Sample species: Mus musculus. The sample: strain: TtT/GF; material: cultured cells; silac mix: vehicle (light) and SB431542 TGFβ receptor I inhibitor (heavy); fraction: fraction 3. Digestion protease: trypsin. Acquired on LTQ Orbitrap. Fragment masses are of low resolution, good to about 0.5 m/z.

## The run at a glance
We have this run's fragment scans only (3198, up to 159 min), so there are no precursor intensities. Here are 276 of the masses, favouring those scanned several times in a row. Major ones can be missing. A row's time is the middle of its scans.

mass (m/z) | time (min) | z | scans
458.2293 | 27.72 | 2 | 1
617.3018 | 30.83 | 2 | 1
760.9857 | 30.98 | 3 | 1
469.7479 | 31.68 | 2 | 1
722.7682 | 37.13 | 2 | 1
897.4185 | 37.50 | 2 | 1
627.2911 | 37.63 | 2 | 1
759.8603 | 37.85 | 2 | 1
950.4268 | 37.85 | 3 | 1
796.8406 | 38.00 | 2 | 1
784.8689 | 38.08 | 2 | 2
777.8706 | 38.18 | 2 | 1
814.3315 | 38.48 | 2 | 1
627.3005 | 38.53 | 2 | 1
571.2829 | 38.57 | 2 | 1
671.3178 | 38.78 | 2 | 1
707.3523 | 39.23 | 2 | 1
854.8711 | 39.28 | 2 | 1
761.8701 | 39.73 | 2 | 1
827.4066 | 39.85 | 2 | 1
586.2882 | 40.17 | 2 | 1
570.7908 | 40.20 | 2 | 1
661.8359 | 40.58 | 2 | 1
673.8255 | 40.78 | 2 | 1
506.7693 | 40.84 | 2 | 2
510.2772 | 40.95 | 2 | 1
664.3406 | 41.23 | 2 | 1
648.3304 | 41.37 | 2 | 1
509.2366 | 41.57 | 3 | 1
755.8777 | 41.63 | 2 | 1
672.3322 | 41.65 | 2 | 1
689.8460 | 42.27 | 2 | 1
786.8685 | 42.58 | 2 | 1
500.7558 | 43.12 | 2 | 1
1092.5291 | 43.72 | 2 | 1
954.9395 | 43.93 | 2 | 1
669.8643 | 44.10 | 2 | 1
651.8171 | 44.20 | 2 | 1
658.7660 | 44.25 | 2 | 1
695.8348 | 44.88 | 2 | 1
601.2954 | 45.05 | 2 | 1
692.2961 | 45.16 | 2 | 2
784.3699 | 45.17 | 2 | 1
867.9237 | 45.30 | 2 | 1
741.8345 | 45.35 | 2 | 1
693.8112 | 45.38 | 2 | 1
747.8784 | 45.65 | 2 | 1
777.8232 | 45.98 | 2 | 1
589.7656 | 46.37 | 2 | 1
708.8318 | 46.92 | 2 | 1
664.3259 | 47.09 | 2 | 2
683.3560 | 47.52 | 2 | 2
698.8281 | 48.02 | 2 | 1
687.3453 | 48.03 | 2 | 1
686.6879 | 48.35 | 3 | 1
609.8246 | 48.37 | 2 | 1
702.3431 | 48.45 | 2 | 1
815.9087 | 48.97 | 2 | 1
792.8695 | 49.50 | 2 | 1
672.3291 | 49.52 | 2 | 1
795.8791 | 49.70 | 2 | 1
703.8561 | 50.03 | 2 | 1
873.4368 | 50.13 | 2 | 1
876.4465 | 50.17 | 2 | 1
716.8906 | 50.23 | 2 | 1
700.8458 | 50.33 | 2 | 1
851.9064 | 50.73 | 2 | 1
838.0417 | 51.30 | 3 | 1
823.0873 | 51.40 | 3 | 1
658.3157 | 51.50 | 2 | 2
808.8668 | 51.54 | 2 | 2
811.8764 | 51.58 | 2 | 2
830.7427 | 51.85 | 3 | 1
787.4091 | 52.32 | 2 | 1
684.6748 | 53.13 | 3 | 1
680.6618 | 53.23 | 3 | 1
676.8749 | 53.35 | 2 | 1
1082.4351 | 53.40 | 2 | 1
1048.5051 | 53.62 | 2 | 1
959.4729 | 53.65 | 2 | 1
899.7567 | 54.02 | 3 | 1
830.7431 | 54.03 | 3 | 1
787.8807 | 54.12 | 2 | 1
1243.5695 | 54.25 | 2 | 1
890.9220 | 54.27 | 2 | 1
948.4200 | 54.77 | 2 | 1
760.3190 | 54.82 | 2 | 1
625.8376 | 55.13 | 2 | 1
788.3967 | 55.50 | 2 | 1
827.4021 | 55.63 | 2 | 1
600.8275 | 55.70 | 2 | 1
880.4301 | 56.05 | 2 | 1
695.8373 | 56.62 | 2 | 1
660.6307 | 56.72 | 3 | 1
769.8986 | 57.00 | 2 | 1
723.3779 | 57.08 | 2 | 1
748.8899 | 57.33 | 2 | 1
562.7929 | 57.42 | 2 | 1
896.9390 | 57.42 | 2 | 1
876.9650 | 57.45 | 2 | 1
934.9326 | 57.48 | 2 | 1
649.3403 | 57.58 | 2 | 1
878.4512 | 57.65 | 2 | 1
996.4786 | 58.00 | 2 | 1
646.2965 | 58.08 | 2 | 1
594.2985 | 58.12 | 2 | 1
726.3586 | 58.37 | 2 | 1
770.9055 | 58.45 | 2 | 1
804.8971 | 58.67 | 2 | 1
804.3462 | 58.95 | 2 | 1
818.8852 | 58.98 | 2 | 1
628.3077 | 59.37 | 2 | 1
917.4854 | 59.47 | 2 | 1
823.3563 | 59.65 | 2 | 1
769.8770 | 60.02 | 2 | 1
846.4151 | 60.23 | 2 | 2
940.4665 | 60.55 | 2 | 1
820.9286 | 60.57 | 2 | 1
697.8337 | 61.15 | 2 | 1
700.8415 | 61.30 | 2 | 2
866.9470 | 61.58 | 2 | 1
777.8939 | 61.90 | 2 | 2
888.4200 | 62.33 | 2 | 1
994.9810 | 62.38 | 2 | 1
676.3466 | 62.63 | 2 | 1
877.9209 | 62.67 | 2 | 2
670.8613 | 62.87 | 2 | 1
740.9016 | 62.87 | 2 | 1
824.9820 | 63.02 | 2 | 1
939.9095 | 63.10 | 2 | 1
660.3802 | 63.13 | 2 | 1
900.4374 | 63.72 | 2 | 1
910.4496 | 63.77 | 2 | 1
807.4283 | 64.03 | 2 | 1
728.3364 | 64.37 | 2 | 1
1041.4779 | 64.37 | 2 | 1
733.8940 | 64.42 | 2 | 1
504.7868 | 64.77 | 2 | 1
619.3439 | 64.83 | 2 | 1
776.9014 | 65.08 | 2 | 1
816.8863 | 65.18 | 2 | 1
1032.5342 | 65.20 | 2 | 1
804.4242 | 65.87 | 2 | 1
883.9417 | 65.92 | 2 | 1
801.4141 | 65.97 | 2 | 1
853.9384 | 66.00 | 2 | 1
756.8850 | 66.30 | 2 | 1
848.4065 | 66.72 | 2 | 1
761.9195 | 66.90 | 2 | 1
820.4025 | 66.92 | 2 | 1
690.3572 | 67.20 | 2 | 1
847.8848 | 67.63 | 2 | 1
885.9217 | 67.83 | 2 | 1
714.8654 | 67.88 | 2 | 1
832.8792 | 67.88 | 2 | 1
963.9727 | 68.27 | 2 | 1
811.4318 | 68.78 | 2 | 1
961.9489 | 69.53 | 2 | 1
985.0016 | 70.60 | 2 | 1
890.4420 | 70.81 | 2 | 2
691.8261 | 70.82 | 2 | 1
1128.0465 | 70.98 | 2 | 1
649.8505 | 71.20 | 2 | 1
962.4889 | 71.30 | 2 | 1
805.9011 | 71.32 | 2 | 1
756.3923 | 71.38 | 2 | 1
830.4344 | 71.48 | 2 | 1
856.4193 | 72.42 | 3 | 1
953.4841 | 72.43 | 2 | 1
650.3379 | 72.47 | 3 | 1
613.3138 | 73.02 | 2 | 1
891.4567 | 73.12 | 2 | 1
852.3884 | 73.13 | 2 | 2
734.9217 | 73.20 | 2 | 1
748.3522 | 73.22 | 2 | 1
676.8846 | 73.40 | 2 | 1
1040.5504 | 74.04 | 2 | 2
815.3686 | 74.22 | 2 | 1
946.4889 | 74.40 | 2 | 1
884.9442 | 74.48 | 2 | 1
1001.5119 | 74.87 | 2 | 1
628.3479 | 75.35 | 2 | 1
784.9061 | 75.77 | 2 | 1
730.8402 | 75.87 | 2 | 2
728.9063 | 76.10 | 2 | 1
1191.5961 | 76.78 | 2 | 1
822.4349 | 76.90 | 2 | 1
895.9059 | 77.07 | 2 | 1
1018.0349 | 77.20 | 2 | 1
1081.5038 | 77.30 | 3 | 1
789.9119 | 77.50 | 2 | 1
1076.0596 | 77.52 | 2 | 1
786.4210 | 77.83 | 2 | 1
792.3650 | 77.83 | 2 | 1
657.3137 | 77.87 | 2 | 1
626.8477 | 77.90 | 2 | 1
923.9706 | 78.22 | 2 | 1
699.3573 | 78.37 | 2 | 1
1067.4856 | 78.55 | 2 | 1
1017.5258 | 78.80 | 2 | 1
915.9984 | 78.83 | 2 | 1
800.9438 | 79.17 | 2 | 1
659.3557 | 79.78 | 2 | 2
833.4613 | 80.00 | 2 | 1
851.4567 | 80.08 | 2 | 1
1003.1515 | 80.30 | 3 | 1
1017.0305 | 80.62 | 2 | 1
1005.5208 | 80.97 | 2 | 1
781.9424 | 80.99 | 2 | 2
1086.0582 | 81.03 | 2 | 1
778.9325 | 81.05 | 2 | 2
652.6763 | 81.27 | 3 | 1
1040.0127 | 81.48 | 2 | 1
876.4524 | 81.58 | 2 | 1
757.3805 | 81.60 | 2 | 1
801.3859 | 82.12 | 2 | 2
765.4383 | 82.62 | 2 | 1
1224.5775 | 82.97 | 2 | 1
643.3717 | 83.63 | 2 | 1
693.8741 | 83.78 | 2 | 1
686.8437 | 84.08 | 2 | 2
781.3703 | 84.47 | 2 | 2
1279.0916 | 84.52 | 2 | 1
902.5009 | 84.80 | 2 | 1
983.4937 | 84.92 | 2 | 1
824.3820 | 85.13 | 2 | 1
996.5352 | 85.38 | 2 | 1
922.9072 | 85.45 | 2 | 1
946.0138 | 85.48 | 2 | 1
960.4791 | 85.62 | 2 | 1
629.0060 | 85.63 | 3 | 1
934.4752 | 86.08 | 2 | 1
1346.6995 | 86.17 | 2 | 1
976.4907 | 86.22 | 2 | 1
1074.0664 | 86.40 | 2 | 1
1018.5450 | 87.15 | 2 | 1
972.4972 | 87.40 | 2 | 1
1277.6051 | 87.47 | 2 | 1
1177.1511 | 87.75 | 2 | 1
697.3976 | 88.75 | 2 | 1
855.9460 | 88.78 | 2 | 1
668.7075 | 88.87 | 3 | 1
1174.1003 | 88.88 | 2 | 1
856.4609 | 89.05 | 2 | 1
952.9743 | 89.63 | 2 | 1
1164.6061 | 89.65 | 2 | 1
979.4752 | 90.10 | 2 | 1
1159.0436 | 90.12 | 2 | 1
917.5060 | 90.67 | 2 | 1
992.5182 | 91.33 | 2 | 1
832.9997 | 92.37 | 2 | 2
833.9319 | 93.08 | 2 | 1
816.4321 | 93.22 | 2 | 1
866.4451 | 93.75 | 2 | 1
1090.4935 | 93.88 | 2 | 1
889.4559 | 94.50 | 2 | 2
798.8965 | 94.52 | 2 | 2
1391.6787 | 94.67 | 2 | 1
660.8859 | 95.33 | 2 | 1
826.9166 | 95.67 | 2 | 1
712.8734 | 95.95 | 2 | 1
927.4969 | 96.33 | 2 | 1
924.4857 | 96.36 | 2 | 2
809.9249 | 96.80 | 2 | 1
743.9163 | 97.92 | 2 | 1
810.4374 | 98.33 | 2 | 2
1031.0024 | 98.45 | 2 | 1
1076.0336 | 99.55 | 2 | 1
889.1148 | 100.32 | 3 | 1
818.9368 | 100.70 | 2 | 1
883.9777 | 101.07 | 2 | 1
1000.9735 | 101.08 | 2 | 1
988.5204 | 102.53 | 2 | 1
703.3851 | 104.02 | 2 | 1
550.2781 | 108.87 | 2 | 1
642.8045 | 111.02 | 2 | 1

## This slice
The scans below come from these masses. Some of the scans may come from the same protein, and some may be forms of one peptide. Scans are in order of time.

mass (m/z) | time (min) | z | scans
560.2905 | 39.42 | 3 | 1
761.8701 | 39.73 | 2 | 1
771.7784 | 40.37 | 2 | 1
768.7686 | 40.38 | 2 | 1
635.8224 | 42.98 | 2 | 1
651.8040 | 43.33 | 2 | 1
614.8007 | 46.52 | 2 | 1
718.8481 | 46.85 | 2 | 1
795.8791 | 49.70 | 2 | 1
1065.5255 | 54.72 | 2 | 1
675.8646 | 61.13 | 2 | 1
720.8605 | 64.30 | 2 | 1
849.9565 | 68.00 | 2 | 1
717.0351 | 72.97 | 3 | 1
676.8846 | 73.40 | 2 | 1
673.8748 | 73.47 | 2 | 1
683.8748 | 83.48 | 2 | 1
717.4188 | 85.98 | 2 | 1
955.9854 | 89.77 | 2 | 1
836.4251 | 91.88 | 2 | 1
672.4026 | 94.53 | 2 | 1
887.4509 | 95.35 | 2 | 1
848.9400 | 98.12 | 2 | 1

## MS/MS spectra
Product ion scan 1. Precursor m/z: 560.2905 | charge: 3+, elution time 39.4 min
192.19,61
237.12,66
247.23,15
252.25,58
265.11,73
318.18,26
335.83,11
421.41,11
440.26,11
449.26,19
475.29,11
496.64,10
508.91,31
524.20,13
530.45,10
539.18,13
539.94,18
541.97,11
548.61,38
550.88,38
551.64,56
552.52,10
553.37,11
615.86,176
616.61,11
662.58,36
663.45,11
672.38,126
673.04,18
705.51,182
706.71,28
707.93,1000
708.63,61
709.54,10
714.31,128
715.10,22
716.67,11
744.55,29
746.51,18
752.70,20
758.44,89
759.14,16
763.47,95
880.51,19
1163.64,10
Proposed sequence: YTALVDQEEK(+6.02)EDVK(+6.02)
Certainty: 99%
Next best: nothing close
Source protein: ATP synthase peripheral stalk subunit d, mitochondrial (Atp5pd, Q9DCX2)
Identified fragments: y2 at 252.25; y8 2+ at 508.91; y10 2+ at 615.86; y11 2+ at 672.38; y12 2+ at 707.93; y13 2+ at 758.44; b2 at 265.11; b12 2+ at 714.31; b3-H2O at 318.18; b12-H2O 2+ at 705.51; a2 at 237.12; a7 or b13 2+ at 763.47

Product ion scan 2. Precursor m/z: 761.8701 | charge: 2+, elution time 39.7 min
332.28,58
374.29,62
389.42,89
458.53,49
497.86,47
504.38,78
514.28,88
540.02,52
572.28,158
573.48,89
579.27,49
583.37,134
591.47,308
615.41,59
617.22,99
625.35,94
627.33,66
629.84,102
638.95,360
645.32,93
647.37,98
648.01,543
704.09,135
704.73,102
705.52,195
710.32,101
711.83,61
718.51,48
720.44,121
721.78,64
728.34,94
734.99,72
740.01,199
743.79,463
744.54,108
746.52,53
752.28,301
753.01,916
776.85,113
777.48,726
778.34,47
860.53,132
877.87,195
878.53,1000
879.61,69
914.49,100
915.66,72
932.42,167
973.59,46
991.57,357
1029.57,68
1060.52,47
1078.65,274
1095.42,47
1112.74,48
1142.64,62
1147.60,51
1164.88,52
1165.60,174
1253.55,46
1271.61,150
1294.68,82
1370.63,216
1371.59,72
Proposed sequence: IDESSLTGESDHVK(+6.02)
Certainty: 99%
Next best: nothing close
Source protein: Plasma membrane calcium-transporting ATPase 1 (Atp2b1, G5E829) (or a close relative)
Identified fragments: y4 at 504.38; y5 at 591.47; y6 at 720.44; y7 at 777.48; y8 at 878.53; y9 at 991.57; y10 at 1078.65; y10 2+ at 540.02; y11 at 1165.60; y11 2+ at 583.37; y12 at 1294.68; y12 2+ at 648.01; y13 2+ at 705.52; b6 at 645.32; b7 at 746.52; b9 at 932.42; b12 at 1271.61; b13 at 1370.63; y8-H2O at 860.53; y9-H2O at 973.59; y10-H2O at 1060.52; y11-H2O at 1147.60; y12-H2O 2+ at 638.95; b5-H2O at 514.28; b6-H2O at 627.33; b7-H2O at 728.34; b9-H2O at 914.49; b12-H2O at 1253.55; a7 at 718.51; y3 or y7 2+ at 389.42; parent-H2O 2+ at 753.01; y7 iso1 at 778.34; y8 iso1 at 879.61; b9-H2O iso1 at 915.66; b13 iso1 at 1371.59

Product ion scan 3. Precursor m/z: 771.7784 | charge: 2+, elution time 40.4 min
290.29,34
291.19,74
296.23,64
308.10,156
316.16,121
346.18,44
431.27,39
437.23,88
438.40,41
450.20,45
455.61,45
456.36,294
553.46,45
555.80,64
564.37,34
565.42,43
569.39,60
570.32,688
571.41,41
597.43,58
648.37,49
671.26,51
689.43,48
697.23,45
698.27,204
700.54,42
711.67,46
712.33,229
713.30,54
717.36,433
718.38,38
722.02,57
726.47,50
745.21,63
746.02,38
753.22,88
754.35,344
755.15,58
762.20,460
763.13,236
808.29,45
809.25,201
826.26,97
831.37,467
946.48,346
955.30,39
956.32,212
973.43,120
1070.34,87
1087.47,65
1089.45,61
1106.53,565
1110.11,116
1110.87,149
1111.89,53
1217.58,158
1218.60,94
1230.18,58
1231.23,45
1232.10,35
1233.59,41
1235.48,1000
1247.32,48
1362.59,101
Proposed sequence: FC(+57.02)EC(+57.02)DNFNC(+57.02)DR(+6.02)
Certainty: 99%
Next best: nothing close
Source protein: Integrin beta-1 (Itgb1, P09055)
Identified fragments: y2 at 296.23; y3 at 456.36; y4 at 570.32; y5 at 717.36; y6 at 831.37; y7 at 946.48; y8 at 1106.53; y9 at 1235.48; y10 2+ at 698.27; b2 at 308.10; b3 at 437.23; b5 at 712.33; b6 at 826.26; b7 at 973.43; b8 at 1087.47; b10 at 1362.59; y8-NH3 at 1089.45; y9-H2O at 1217.58; b2-H2O at 290.29; b2-NH3 at 291.19; b6-H2O at 808.29; b6-NH3 at 809.25; b7-H2O at 955.30; b7-NH3 at 956.32; b8-NH3 at 1070.34; a4 at 569.39; y4 iso1 at 571.41; b5 iso1 at 713.30; y5 iso1 at 718.38; y9-H2O iso1 at 1218.60

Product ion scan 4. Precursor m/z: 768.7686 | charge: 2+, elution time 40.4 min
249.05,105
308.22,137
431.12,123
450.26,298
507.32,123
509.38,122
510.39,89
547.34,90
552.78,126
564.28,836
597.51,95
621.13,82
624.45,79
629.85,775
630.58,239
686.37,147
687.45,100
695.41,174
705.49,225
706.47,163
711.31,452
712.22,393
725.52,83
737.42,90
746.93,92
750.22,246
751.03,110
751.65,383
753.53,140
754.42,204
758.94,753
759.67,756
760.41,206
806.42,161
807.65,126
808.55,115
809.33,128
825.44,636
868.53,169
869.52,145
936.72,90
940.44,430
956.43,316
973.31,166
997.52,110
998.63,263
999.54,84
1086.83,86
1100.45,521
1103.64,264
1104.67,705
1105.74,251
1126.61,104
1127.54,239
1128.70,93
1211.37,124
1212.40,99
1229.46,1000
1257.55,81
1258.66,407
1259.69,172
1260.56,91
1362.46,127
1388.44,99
Compared with scan 3, the neutral mass is about 6.02 Da lighter. Shared peaks include that scan's b2, b7 and b10. Shifted by that mass: scan 3's y3 to 450.26, y4 to 564.28, y5 to 711.31, y6 to 825.44, y7 to 940.44.
Proposed sequence: FC(+57.02)EC(+57.02)DNFNC(+57.02)DR
Certainty: 99%
Next best: nothing close
Source protein: Integrin beta-1 (Itgb1, P09055)
Identified fragments: y3 at 450.26; y4 at 564.28; y5 at 711.31; y6 at 825.44; y7 at 940.44; y8 at 1100.45; y9 at 1229.46; y10 2+ at 695.41; b2 at 308.22; b7 at 973.31; b9 2+ at 624.45; b10 at 1362.46; y4-NH3 at 547.34; b6-NH3 at 809.33; parent-H2O 2+ at 759.67

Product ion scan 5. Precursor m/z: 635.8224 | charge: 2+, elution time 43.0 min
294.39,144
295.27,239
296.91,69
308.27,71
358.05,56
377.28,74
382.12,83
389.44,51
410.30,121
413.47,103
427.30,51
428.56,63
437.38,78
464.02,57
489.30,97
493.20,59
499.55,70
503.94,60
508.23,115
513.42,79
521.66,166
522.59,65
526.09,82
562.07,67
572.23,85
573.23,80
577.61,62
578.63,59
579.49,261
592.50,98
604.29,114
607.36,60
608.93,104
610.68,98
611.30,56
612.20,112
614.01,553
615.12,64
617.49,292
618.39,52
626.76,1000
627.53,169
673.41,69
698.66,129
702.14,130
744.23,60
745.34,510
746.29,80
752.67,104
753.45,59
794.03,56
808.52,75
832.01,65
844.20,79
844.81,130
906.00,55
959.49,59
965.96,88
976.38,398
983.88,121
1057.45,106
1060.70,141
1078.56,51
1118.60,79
Proposed sequence: LPTDVTAYDNR(+6.02)
Certainty: 99%
Next best: nothing close
Source protein: NudC domain-containing protein 1 (Nudcd1, Q6PIP5)
Identified fragments: y2 at 295.27; y3 at 410.30; y6 at 745.34; y8 at 959.49; y9 at 1060.70; y10 2+ at 579.49; b4 at 427.30; b7 at 698.66; b9 at 976.38; b3-H2O at 294.39; parent-H2O 2+ at 626.76; y6 iso1 at 746.29

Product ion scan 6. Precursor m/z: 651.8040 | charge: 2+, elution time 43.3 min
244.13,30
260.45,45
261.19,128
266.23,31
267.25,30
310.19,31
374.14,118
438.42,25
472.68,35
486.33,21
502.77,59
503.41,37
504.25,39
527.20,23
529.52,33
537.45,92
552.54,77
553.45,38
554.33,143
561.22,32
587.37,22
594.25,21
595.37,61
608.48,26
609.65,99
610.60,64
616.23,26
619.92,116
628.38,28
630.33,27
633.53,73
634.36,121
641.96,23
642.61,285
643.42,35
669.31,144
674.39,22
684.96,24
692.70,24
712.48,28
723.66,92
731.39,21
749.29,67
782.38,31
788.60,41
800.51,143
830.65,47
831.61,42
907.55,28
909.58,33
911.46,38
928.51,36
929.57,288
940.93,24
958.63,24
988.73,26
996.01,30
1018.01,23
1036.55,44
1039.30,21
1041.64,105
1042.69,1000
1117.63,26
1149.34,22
Proposed sequence: LM(+15.99)IEMDGTENK(+6.02)
Certainty: 99%
Next best: nothing close
Source protein: Alpha-enolase (Eno1, P17182)
Identified fragments: y5 at 554.33; y6 at 669.31; y7 at 800.51; y8 at 929.57; y9 at 1042.69; b2 at 261.19; b3 at 374.14; b4 at 503.41; b5 at 634.36; b6 at 749.29; b8 at 907.55; b9 at 1036.55; y5-NH3 at 537.45; y7-H2O at 782.38; y8-H2O at 911.46; b6-H2O at 731.39; parent-H2O 2+ at 642.61

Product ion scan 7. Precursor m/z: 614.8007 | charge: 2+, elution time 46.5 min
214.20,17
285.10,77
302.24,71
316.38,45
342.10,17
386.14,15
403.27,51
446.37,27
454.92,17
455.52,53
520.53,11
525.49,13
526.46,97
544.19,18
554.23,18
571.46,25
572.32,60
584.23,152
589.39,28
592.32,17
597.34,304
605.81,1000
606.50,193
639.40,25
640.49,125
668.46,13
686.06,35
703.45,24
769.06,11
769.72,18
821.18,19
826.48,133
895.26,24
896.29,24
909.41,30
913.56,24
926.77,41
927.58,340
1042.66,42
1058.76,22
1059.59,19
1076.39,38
Proposed sequence: WDTGENPIYK(+6.02)
Certainty: 99%
Next best: nothing close
Source protein: Integrin beta-1 (Itgb1, P09055)
Identified fragments: y2 at 316.38; y4 at 526.46; y5 at 640.49; y7 at 826.48; y8 at 927.58; y9 at 1042.66; b2 at 302.24; b3 at 403.27; b5 at 589.39; b6 at 703.45; b8 at 913.56; y8-H2O 2+ at 455.52; b5-H2O at 571.46; b5-NH3 at 572.32; parent-H2O 2+ at 605.81

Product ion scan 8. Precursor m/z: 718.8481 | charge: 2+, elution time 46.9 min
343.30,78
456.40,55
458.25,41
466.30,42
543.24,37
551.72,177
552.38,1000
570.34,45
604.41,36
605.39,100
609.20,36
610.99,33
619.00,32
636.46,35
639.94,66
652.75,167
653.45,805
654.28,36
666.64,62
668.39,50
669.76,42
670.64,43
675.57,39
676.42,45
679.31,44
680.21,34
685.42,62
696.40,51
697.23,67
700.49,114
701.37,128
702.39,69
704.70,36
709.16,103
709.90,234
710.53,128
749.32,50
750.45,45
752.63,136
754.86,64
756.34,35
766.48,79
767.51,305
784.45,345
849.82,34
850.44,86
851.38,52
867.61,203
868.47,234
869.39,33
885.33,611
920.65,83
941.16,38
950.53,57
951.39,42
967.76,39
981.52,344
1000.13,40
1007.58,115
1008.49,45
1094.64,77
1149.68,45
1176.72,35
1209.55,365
Proposed sequence: NIDINDVTPNC(+57.02)R(+6.02)
Certainty: 99%
Next best: nothing close
Source protein: 26S proteasome regulatory subunit 8 (Psmc5, P62196)
Identified fragments: y4 at 552.38; y5 at 653.45; y6 at 752.63; y7 at 867.61; y8 at 981.52; y9 at 1094.64; y10 at 1209.55; y10 2+ at 605.39; b3 at 343.30; b4 at 456.40; b5 at 570.34; b6 at 685.42; b7 at 784.45; b8 at 885.33; y5-NH3 at 636.46; y7-NH3 at 850.44; b6-NH3 at 668.39; b7-H2O at 766.48; b8-NH3 at 868.47; parent-H2O 2+ at 709.90; y5 iso1 at 654.28; y7-NH3 iso1 at 851.38; b8-NH3 iso1 at 869.39

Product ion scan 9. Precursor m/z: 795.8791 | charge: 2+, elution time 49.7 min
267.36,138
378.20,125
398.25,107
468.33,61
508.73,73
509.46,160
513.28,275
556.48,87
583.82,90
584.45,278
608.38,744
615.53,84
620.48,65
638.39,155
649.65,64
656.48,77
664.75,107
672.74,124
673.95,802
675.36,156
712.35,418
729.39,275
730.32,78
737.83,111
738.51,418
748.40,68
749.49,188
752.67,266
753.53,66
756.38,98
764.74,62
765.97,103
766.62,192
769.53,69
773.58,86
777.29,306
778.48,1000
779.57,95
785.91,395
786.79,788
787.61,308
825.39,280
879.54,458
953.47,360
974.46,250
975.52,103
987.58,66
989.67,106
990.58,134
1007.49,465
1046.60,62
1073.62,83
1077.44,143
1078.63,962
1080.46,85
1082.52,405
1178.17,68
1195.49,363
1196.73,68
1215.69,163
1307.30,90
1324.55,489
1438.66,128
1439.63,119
Proposed sequence: DEMHAQLQELENK(+6.02)
Certainty: 99%
Next best: nothing close
Source protein: SUN domain-containing protein 2 (Sun2, Q8BJS4)
Identified fragments: y2 at 267.36; y4 at 509.46; y5 at 638.39; y7 at 879.54; y8 at 1007.49; y9 at 1078.63; y10 at 1215.69; y10 2+ at 608.38; y11 2+ at 673.95; y12 2+ at 738.51; b4 at 513.28; b5 at 584.45; b6 at 712.35; b7 at 825.39; b8 at 953.47; b9 at 1082.52; b10 at 1195.49; b11 at 1324.55; b12 at 1438.66; y3-H2O at 378.20; y5-H2O at 620.48; y6-H2O at 748.40; y6-NH3 at 749.49; y8-H2O at 989.67; y8-NH3 at 990.58; y12-H2O 2+ at 729.39; b8-H2O 2+ at 468.33; parent-H2O 2+ at 786.79; b12 iso1 at 1439.63

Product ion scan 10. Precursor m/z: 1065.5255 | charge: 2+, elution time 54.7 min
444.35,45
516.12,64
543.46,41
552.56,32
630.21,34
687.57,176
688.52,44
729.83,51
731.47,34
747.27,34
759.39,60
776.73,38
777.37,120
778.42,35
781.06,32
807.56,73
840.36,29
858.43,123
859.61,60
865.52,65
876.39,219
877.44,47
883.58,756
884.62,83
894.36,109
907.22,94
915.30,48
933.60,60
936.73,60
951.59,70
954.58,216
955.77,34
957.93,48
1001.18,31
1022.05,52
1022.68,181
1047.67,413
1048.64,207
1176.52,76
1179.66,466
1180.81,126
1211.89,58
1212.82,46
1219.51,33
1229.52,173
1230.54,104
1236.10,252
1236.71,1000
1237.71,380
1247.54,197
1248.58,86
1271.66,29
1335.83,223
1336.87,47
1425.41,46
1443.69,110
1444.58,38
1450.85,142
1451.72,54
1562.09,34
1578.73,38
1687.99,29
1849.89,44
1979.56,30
Proposed sequence: ESTSFQDVGPQAPVGSVYQK(+6.02)
Certainty: 99%
Next best: nothing close
Source protein: Drebrin-like protein (Dbnl, Q62418)
Identified fragments: y3 at 444.35; y4 at 543.46; y6 at 687.57; y8 at 883.58; y9 at 954.58; y11 at 1179.66; y12 at 1236.71; y13 at 1335.83; y14 at 1450.85; y15 at 1578.73; y17 2+ at 907.22; y19 2+ at 1001.18; b8 at 894.36; b9 at 951.59; b11 at 1176.52; b12 at 1247.54; b14 at 1443.69; b18 at 1849.89; y8-H2O at 865.52; y15-H2O 2+ at 781.06; b7-H2O at 777.37; b8-H2O at 876.39; b12-H2O at 1229.52; y6 iso1 at 688.52; y8 iso1 at 884.62; y9 iso1 at 955.77; y11 iso1 at 1180.81; y12 iso1 at 1237.71; b12 iso1 at 1248.58; y13 iso1 at 1336.87; b14 iso1 at 1444.58; y14 iso1 at 1451.72

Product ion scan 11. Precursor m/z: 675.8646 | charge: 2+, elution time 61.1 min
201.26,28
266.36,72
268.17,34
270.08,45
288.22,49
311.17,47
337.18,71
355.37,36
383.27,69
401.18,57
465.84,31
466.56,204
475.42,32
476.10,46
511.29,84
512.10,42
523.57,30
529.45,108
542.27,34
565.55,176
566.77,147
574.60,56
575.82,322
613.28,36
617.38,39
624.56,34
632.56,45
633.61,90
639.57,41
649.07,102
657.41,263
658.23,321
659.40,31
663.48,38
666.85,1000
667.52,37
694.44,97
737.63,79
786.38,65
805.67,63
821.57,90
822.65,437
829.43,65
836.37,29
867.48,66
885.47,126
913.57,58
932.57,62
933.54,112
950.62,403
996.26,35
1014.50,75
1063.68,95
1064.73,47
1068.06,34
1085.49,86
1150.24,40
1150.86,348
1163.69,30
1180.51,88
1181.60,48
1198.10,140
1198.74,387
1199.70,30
Proposed sequence: AESLQQEVEALK(+6.02)
Certainty: 99%
Next best: nothing close
Source protein: Dynactin subunit 1 (Dctn1, O08788)
Identified fragments: y2 at 266.36; y3 at 337.18; y4 at 466.56; y5 at 565.55; y6 at 694.44; y7 at 822.65; y8 at 950.62; y8 2+ at 476.10; y9 at 1063.68; y10 at 1150.86; y10 2+ at 575.82; b2 at 201.26; b3 at 288.22; b4 at 401.18; b5 at 529.45; b6 at 657.41; b7 at 786.38; b8 at 885.47; b9 at 1014.50; b10 at 1085.49; b11 at 1198.74; y7-NH3 at 805.67; y8-H2O at 932.57; y8-NH3 at 933.54; b3-H2O at 270.08; b4-H2O at 383.27; b5-H2O at 511.29; b8-H2O at 867.48; b11-H2O at 1180.51; parent-H2O 2+ at 666.85; y9 iso1 at 1064.73; b11 iso1 at 1199.70

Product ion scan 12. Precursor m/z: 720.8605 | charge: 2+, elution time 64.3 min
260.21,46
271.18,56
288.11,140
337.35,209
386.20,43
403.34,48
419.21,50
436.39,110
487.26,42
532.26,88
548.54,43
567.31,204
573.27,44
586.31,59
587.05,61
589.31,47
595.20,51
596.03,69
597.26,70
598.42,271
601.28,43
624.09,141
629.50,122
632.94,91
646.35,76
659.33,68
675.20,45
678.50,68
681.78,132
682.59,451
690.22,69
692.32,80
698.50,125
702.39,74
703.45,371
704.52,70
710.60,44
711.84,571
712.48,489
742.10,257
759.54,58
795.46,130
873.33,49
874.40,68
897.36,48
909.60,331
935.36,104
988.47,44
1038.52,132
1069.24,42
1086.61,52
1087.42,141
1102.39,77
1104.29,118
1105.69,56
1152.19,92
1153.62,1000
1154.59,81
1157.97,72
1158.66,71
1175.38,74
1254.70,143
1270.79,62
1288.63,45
Proposed sequence: WTDENIDMVALK(+6.02)
Certainty: 99%
Next best: nothing close
Source protein: Cytoplasmic dynein 1 heavy chain 1 (Dync1h1, Q9JHU4)
Identified fragments: y3 at 337.35; y4 at 436.39; y5 at 567.31; y6 at 682.59; y7 at 795.46; y8 at 909.60; y9 at 1038.52; y10 at 1153.62; y11 at 1254.70; b2 at 288.11; b3 at 403.34; b4 at 532.26; b5 at 646.35; b6 at 759.54; b7 at 874.40; b9 at 1104.29; b10 at 1175.38; b11 at 1288.63; b5-NH3 at 629.50; b8-NH3 at 988.47; b9-H2O at 1086.61; b9-NH3 at 1087.42; b10-NH3 at 1158.66; a2 at 260.21; parent-H2O 2+ at 711.84; y10 iso1 at 1154.59

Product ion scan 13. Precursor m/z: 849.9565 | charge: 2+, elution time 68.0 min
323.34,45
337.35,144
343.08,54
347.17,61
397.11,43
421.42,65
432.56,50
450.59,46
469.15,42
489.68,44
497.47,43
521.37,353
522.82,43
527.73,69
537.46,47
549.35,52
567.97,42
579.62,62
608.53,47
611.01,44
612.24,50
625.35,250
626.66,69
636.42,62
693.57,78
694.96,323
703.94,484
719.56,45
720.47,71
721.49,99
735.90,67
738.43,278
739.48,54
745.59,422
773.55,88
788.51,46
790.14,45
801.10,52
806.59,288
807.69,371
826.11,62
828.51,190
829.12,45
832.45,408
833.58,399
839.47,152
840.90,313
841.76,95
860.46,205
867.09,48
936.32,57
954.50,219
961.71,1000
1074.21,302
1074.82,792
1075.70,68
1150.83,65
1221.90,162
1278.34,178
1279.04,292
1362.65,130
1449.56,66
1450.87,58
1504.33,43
Proposed sequence: YEQGFITDPVVLSPK(+6.02)
Certainty: 99%
Next best: nothing close
Source protein: Inosine-5'-monophosphate dehydrogenase 2 (Impdh2, P24547)
Identified fragments: y3 at 337.35; y5 at 549.35; y7 at 745.59; y8 at 860.46; y9 at 961.71; y10 at 1074.82; y11 at 1221.90; y12 at 1279.04; y13 2+ at 703.94; b3 at 421.42; b5 at 625.35; b6 at 738.43; b7 at 839.47; b8 at 954.50; b12 at 1362.65; b6-H2O at 720.47; b6-NH3 at 721.49; parent-H2O 2+ at 840.90; b6 iso1 at 739.48; y10 iso1 at 1075.70

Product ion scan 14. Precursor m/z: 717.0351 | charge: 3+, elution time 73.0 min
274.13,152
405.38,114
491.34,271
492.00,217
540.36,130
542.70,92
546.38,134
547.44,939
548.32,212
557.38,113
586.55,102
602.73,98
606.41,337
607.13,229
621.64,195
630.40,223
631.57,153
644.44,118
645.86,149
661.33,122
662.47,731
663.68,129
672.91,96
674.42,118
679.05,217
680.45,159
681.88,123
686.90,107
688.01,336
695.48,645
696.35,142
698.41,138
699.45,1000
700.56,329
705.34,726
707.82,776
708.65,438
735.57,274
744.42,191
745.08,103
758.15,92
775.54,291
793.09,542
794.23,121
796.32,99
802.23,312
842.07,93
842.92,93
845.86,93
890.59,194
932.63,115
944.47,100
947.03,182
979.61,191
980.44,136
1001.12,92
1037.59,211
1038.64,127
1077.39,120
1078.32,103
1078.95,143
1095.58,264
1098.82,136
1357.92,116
Proposed sequence: QETSLTSHDLFDIDPVVAR(+6.02)
Certainty: 90%
Next best: nothing close
Source protein: E3 ubiquitin-protein ligase TRIP12 (Trip12, G5E870)
Identified fragments: y5 at 547.44; y6 at 662.47; y7 at 775.54; y8 at 890.59; y9 at 1037.59; y14 2+ at 796.32; b11 2+ at 630.40; b12 2+ at 688.01; b13 2+ at 744.42; b14 2+ at 802.23; y6-H2O at 644.44; b12-H2O 2+ at 679.05; b13-H2O 2+ at 735.57; b14-H2O 2+ at 793.09; b9-H2O 2+ or y13-H2O 3+ at 491.34; y5 iso1 at 548.32; y9 iso1 at 1038.64

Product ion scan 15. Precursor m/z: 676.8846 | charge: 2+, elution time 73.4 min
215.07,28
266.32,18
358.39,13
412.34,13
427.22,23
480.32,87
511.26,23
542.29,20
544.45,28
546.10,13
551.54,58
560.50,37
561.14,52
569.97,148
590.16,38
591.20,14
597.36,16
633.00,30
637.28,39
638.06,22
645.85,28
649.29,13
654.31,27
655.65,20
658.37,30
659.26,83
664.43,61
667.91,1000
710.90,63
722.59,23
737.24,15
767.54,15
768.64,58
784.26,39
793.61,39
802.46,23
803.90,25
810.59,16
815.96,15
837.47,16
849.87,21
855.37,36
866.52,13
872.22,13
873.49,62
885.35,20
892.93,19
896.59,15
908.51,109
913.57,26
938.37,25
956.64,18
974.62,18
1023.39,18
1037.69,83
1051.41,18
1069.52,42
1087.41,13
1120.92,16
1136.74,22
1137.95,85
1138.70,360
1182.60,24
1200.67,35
Proposed sequence: TLTEDEIATILK(+6.02)
Certainty: 99%
Next best: nothing close
Source protein: Serine/threonine-protein kinase 3 (Stk3, Q9JI10)
Identified fragments: y4 at 480.32; y5 at 551.54; y6 at 664.43; y7 at 793.61; y8 at 908.51; y9 at 1037.69; y10 at 1138.70; y10 2+ at 569.97; b2 at 215.07; b5 at 560.50; b7 at 802.46; b8 at 873.49; b11 at 1200.67; b4-H2O at 427.22; b5-H2O at 542.29; b8-H2O at 855.37; b10-H2O at 1069.52; b11-H2O at 1182.60; parent-H2O 2+ at 667.91

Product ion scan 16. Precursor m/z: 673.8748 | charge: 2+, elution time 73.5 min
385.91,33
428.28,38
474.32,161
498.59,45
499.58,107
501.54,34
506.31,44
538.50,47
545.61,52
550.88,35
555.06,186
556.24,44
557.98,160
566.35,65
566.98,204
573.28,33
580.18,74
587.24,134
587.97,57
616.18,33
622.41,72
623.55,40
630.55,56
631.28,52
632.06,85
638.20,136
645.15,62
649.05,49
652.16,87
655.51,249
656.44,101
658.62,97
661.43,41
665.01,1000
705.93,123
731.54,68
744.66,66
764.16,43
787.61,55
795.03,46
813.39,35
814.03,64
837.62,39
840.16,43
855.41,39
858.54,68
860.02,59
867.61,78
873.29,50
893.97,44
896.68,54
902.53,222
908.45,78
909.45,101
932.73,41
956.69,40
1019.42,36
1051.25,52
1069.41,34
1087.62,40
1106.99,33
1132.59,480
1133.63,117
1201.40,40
Against scan 15, the neutral mass is about 6.02 Da lighter. Shared peaks include scan 15's b8. Shifted by that mass: that scan's y4 to 474.32, y6 to 658.62, y7 to 787.61, y8 to 902.53, y10 to 1132.59.
Proposed sequence: TLTEDEIATILK
Certainty: 99%
Next best: nothing close
Source protein: Serine/threonine-protein kinase 3 (Stk3, Q9JI10)
Identified fragments: y4 at 474.32; y6 at 658.62; y7 at 787.61; y8 at 902.53; y10 at 1132.59; y10 2+ at 566.98; b8 at 873.29; b10 at 1087.62; y10-H2O 2+ at 557.98; b8-H2O at 855.41; parent-H2O 2+ at 665.01; y10 iso1 at 1133.63

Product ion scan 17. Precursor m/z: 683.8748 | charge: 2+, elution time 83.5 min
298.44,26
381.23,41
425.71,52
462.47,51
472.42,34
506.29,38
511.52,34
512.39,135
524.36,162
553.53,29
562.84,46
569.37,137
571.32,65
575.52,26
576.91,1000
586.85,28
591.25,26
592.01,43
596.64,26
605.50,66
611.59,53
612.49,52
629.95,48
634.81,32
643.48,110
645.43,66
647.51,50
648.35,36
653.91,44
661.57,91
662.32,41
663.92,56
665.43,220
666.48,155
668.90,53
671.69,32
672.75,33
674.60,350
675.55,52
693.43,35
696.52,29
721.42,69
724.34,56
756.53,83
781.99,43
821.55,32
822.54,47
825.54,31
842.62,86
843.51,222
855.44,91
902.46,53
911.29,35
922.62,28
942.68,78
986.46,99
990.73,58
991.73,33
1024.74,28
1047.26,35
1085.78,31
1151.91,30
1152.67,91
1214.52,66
Proposed sequence: VDPLVSLMMVEK(+6.02)
Certainty: 99%
Next best: nothing close
Source protein: 26S proteasome regulatory subunit 8 (Psmc5, P62196)
Identified fragments: y3 at 381.23; y4 at 512.39; y5 at 643.48; y6 at 756.53; y7 at 843.51; y8 at 942.68; y10 at 1152.67; y10 2+ at 576.91; b5 at 524.36; b6 at 611.59; b7 at 724.34; b8 at 855.44; b9 at 986.46; b10 at 1085.78; b11 at 1214.52; y7-H2O at 825.54; b5-H2O at 506.29; a7 at 696.52; parent-H2O 2+ at 674.60

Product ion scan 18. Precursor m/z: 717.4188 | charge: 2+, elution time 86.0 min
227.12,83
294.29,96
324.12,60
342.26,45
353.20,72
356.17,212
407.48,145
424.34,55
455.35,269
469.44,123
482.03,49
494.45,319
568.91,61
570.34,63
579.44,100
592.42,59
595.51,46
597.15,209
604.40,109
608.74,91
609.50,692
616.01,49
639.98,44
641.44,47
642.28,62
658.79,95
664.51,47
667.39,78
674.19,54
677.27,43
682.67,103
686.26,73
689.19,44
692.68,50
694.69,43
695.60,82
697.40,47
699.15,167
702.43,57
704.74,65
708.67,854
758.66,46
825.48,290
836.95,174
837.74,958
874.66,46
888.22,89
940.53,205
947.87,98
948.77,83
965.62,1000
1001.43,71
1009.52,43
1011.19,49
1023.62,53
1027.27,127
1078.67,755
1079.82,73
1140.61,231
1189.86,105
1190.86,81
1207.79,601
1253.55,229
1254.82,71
Proposed sequence: LLELQEVDSLLR(+6.02)
Certainty: 99%
Next best: nothing close
Source protein: Integrin beta-4 (Itgb4, A2A863)
Identified fragments: y2 at 294.29; y3 at 407.48; y4 at 494.45; y5 at 609.50; y7 at 837.74; y8 at 965.62; y9 at 1078.67; y10 at 1207.79; y10 2+ at 604.40; b2 at 227.12; b3 at 356.17; b4 at 469.44; b7 at 825.48; b8 at 940.53; b10 at 1140.61; b11 at 1253.55; y5-NH3 at 592.42; y10-H2O at 1189.86; b5-H2O at 579.44; b9-H2O at 1009.52; y9 iso1 at 1079.82; y10-H2O iso1 at 1190.86

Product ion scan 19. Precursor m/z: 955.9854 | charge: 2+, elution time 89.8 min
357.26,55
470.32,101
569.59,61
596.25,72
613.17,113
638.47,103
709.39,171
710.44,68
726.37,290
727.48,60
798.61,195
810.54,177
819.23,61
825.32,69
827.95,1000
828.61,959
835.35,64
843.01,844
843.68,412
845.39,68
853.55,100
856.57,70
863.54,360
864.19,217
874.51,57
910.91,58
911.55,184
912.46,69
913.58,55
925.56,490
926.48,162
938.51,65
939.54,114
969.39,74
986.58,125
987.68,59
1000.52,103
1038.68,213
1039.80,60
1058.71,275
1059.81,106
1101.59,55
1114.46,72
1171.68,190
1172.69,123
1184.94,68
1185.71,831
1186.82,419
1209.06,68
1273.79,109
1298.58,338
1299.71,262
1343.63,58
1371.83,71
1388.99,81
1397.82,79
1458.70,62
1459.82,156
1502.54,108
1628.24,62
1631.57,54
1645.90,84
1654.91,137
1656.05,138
Proposed sequence: ANAPC(+57.02)VIFIDELDSVGGK(+6.02)
Certainty: 99%
Next best: nothing close
Source protein: ATP-dependent zinc metalloprotease YME1L1 (Yme1l1, O88967)
Identified fragments: y8 at 810.54; y9 at 925.56; y10 at 1038.68; y11 at 1185.71; y12 at 1298.58; y13 at 1397.82; y15 at 1654.91; y15 2+ at 827.95; y16 2+ at 863.54; b7 at 726.37; b9 at 986.58; b10 at 1101.59; b12 at 1343.63; b13 at 1458.70; y17-H2O 2+ at 911.55; b6-NH3 at 596.25; b7-NH3 at 709.39; b8-NH3 at 856.57; a8 at 845.39; b7-NH3 iso1 at 710.44; b7 iso1 at 727.48; y9 iso1 at 926.48; b9 iso1 at 987.68; y10 iso1 at 1039.80; y11 iso1 at 1186.82; y12 iso1 at 1299.71; y15 iso1 at 1656.05

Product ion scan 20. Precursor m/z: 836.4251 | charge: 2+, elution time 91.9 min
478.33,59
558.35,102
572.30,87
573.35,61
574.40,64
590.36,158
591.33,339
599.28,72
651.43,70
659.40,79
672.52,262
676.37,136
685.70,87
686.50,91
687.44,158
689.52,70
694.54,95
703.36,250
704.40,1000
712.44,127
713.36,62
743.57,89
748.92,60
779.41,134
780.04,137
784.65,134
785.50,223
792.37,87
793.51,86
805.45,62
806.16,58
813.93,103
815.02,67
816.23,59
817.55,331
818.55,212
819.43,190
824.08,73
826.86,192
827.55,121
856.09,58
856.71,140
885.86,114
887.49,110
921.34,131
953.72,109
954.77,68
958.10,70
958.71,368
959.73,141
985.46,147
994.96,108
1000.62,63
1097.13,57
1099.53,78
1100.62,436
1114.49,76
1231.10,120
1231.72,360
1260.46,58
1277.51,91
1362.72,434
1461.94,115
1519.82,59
Proposed sequence: LPVMMDEALNYLEK(+6.02)
Certainty: 99%
Next best: nothing close
Source protein: Dolichyl-phosphate beta-glucosyltransferase (Alg5, Q9DB25)
Identified fragments: y4 at 558.35; y5 at 672.52; y6 at 785.50; y7 at 856.71; y9 at 1100.62; y10 at 1231.72; y11 at 1362.72; y12 at 1461.94; y13 2+ at 780.04; b5 at 572.30; b6 at 687.44; b8 at 887.49; b9 at 1000.62; b10 at 1114.49; b13 at 1519.82; a6 at 659.40; parent-H2O 2+ at 827.55

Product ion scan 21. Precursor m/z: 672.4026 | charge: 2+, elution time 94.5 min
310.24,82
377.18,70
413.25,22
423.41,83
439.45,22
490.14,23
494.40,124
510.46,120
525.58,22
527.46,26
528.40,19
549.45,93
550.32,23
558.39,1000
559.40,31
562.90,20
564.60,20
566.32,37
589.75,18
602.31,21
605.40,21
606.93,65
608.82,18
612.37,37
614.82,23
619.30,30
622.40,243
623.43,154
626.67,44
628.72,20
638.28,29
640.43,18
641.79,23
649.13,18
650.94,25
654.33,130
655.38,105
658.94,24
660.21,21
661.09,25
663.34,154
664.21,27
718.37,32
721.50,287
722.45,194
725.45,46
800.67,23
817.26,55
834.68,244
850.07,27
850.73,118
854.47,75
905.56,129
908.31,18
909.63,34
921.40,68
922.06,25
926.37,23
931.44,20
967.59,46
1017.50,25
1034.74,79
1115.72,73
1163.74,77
Proposed sequence: IDPLALVQAIER(+6.02)
Certainty: 99%
Next best: nothing close
Source protein: E3 ubiquitin-protein ligase TRIP12 (Trip12, G5E870)
Identified fragments: y2 at 310.24; y3 at 423.41; y4 at 494.40; y5 at 622.40; y6 at 721.50; y7 at 834.68; y8 at 905.56; y10 at 1115.72; y10 2+ at 558.39; b4 at 439.45; b5 at 510.46; b8 at 850.73; b10 at 1034.74; b11 at 1163.74; y10-H2O 2+ at 549.45; parent-H2O 2+ at 663.34

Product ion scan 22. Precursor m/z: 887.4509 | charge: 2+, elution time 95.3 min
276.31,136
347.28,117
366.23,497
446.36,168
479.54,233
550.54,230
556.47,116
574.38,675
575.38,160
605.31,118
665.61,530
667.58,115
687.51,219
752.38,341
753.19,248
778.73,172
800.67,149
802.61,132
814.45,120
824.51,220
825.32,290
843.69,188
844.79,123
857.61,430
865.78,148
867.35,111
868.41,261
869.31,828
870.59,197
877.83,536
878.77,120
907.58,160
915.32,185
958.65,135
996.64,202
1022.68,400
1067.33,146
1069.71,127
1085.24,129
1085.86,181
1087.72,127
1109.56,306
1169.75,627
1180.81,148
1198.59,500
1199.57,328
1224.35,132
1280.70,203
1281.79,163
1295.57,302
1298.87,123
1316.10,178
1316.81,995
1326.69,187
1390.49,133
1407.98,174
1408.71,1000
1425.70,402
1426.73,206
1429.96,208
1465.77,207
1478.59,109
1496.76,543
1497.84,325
Proposed sequence: AC(+57.02)LIFFDEIDAIGGAR(+6.02)
Certainty: 99%
Next best: nothing close
Source protein: 26S proteasome regulatory subunit 7 (Psmc2, P46471)
Identified fragments: y4 at 366.23; y5 at 479.54; y6 at 550.54; y7 at 665.61; y8 at 778.73; y9 at 907.58; y10 at 1022.68; y11 at 1169.75; y12 at 1316.81; y13 at 1429.96; b5 at 605.31; b6 at 752.38; b7 at 867.35; b8 at 996.64; b9 at 1109.56; b11 at 1295.57; b12 at 1408.71; b13 at 1465.77; y12-H2O at 1298.87

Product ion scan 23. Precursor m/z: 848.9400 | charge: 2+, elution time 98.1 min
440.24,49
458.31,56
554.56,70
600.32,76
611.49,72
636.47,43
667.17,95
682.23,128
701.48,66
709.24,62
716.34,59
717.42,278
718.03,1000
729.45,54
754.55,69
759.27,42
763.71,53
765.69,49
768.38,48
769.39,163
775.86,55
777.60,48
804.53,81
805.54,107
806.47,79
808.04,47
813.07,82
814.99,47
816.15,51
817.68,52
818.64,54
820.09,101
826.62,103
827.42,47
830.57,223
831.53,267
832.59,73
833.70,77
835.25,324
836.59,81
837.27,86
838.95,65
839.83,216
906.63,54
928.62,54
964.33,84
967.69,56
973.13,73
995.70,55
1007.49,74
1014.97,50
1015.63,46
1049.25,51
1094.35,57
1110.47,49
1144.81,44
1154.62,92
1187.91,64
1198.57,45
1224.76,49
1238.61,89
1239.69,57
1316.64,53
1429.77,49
Proposed sequence: DFPLNDLLSATELDK(+6.02)
Certainty: 99%
Next best: nothing close
Source protein: Cytoplasmic dynein 1 heavy chain 1 (Dync1h1, Q9JHU4)
Identified fragments: y5 at 611.49; y6 at 682.23; y7 at 769.39; y9 at 995.70; y10 at 1110.47; y11 at 1224.76; y13 2+ at 718.03; b8 at 928.62; b9 at 1015.63; b12 at 1316.64; b13 at 1429.77; parent-H2O 2+ at 839.83

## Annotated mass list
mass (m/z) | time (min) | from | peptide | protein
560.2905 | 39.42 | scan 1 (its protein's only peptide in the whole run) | YTALVDQEEK(+6.02)EDVK(+6.02) | Atp5pd (rests on one peptide)
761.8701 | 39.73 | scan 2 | IDESSLTGESDHVK(+6.02) | Atp2b1 (or a close relative)
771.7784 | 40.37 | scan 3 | FC(+57.02)EC(+57.02)DNFNC(+57.02)DR(+6.02) | Itgb1
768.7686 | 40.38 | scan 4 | FC(+57.02)EC(+57.02)DNFNC(+57.02)DR | Itgb1
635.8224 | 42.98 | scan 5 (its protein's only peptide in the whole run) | LPTDVTAYDNR(+6.02) | Nudcd1 (rests on one peptide)
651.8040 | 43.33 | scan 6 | LM(+15.99)IEMDGTENK(+6.02) | Eno1
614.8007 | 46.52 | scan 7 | WDTGENPIYK(+6.02) | Itgb1
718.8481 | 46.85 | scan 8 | NIDINDVTPNC(+57.02)R(+6.02) | Psmc5
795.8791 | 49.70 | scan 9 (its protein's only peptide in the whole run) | DEMHAQLQELENK(+6.02) | Sun2 (rests on one peptide)
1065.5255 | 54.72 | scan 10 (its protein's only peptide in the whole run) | ESTSFQDVGPQAPVGSVYQK(+6.02) | Dbnl (rests on one peptide)
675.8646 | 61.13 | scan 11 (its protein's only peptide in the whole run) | AESLQQEVEALK(+6.02) | Dctn1 (rests on one peptide)
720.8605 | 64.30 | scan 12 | WTDENIDMVALK(+6.02) | Dync1h1
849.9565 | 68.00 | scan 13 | YEQGFITDPVVLSPK(+6.02) | Impdh2
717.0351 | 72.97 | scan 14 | QETSLTSHDLFDIDPVVAR(+6.02) | Trip12
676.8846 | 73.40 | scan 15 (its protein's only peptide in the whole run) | TLTEDEIATILK(+6.02) | Stk3 (rests on one peptide)
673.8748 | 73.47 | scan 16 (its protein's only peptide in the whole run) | TLTEDEIATILK | Stk3 (rests on one peptide)
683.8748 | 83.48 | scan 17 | VDPLVSLMMVEK(+6.02) | Psmc5
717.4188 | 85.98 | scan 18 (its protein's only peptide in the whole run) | LLELQEVDSLLR(+6.02) | Itgb4 (rests on one peptide)
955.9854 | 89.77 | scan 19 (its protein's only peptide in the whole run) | ANAPC(+57.02)VIFIDELDSVGGK(+6.02) | Yme1l1 (rests on one peptide)
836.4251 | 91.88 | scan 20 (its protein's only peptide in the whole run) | LPVMMDEALNYLEK(+6.02) | Alg5 (rests on one peptide)
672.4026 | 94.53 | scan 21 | IDPLALVQAIER(+6.02) | Trip12
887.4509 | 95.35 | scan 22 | AC(+57.02)LIFFDEIDAIGGAR(+6.02) | Psmc2
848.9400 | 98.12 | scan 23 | DFPLNDLLSATELDK(+6.02) | Dync1h1

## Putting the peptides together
- Scans 3, 4 and 7: 2 peptides of Integrin beta-1 (Itgb1, P09055). These scans cover residues 552-562 and 775-784 of its 798 residues.
- Scans 8 and 17: 2 peptides of 26S proteasome regulatory subunit 8 (Psmc5, P62196). These scans cover residues 102-113 and 131-142 of its 406 residues.
- Scans 12 and 23: 2 peptides of Cytoplasmic dynein 1 heavy chain 1 (Dync1h1, Q9JHU4). These scans cover residues 336-350 and 2843-2854 of its 4644 residues.
- Scans 14 and 21: 2 peptides of E3 ubiquitin-protein ligase TRIP12 (Trip12, G5E870). These scans cover residues 1322-1333 and 1762-1780 of its 2025 residues.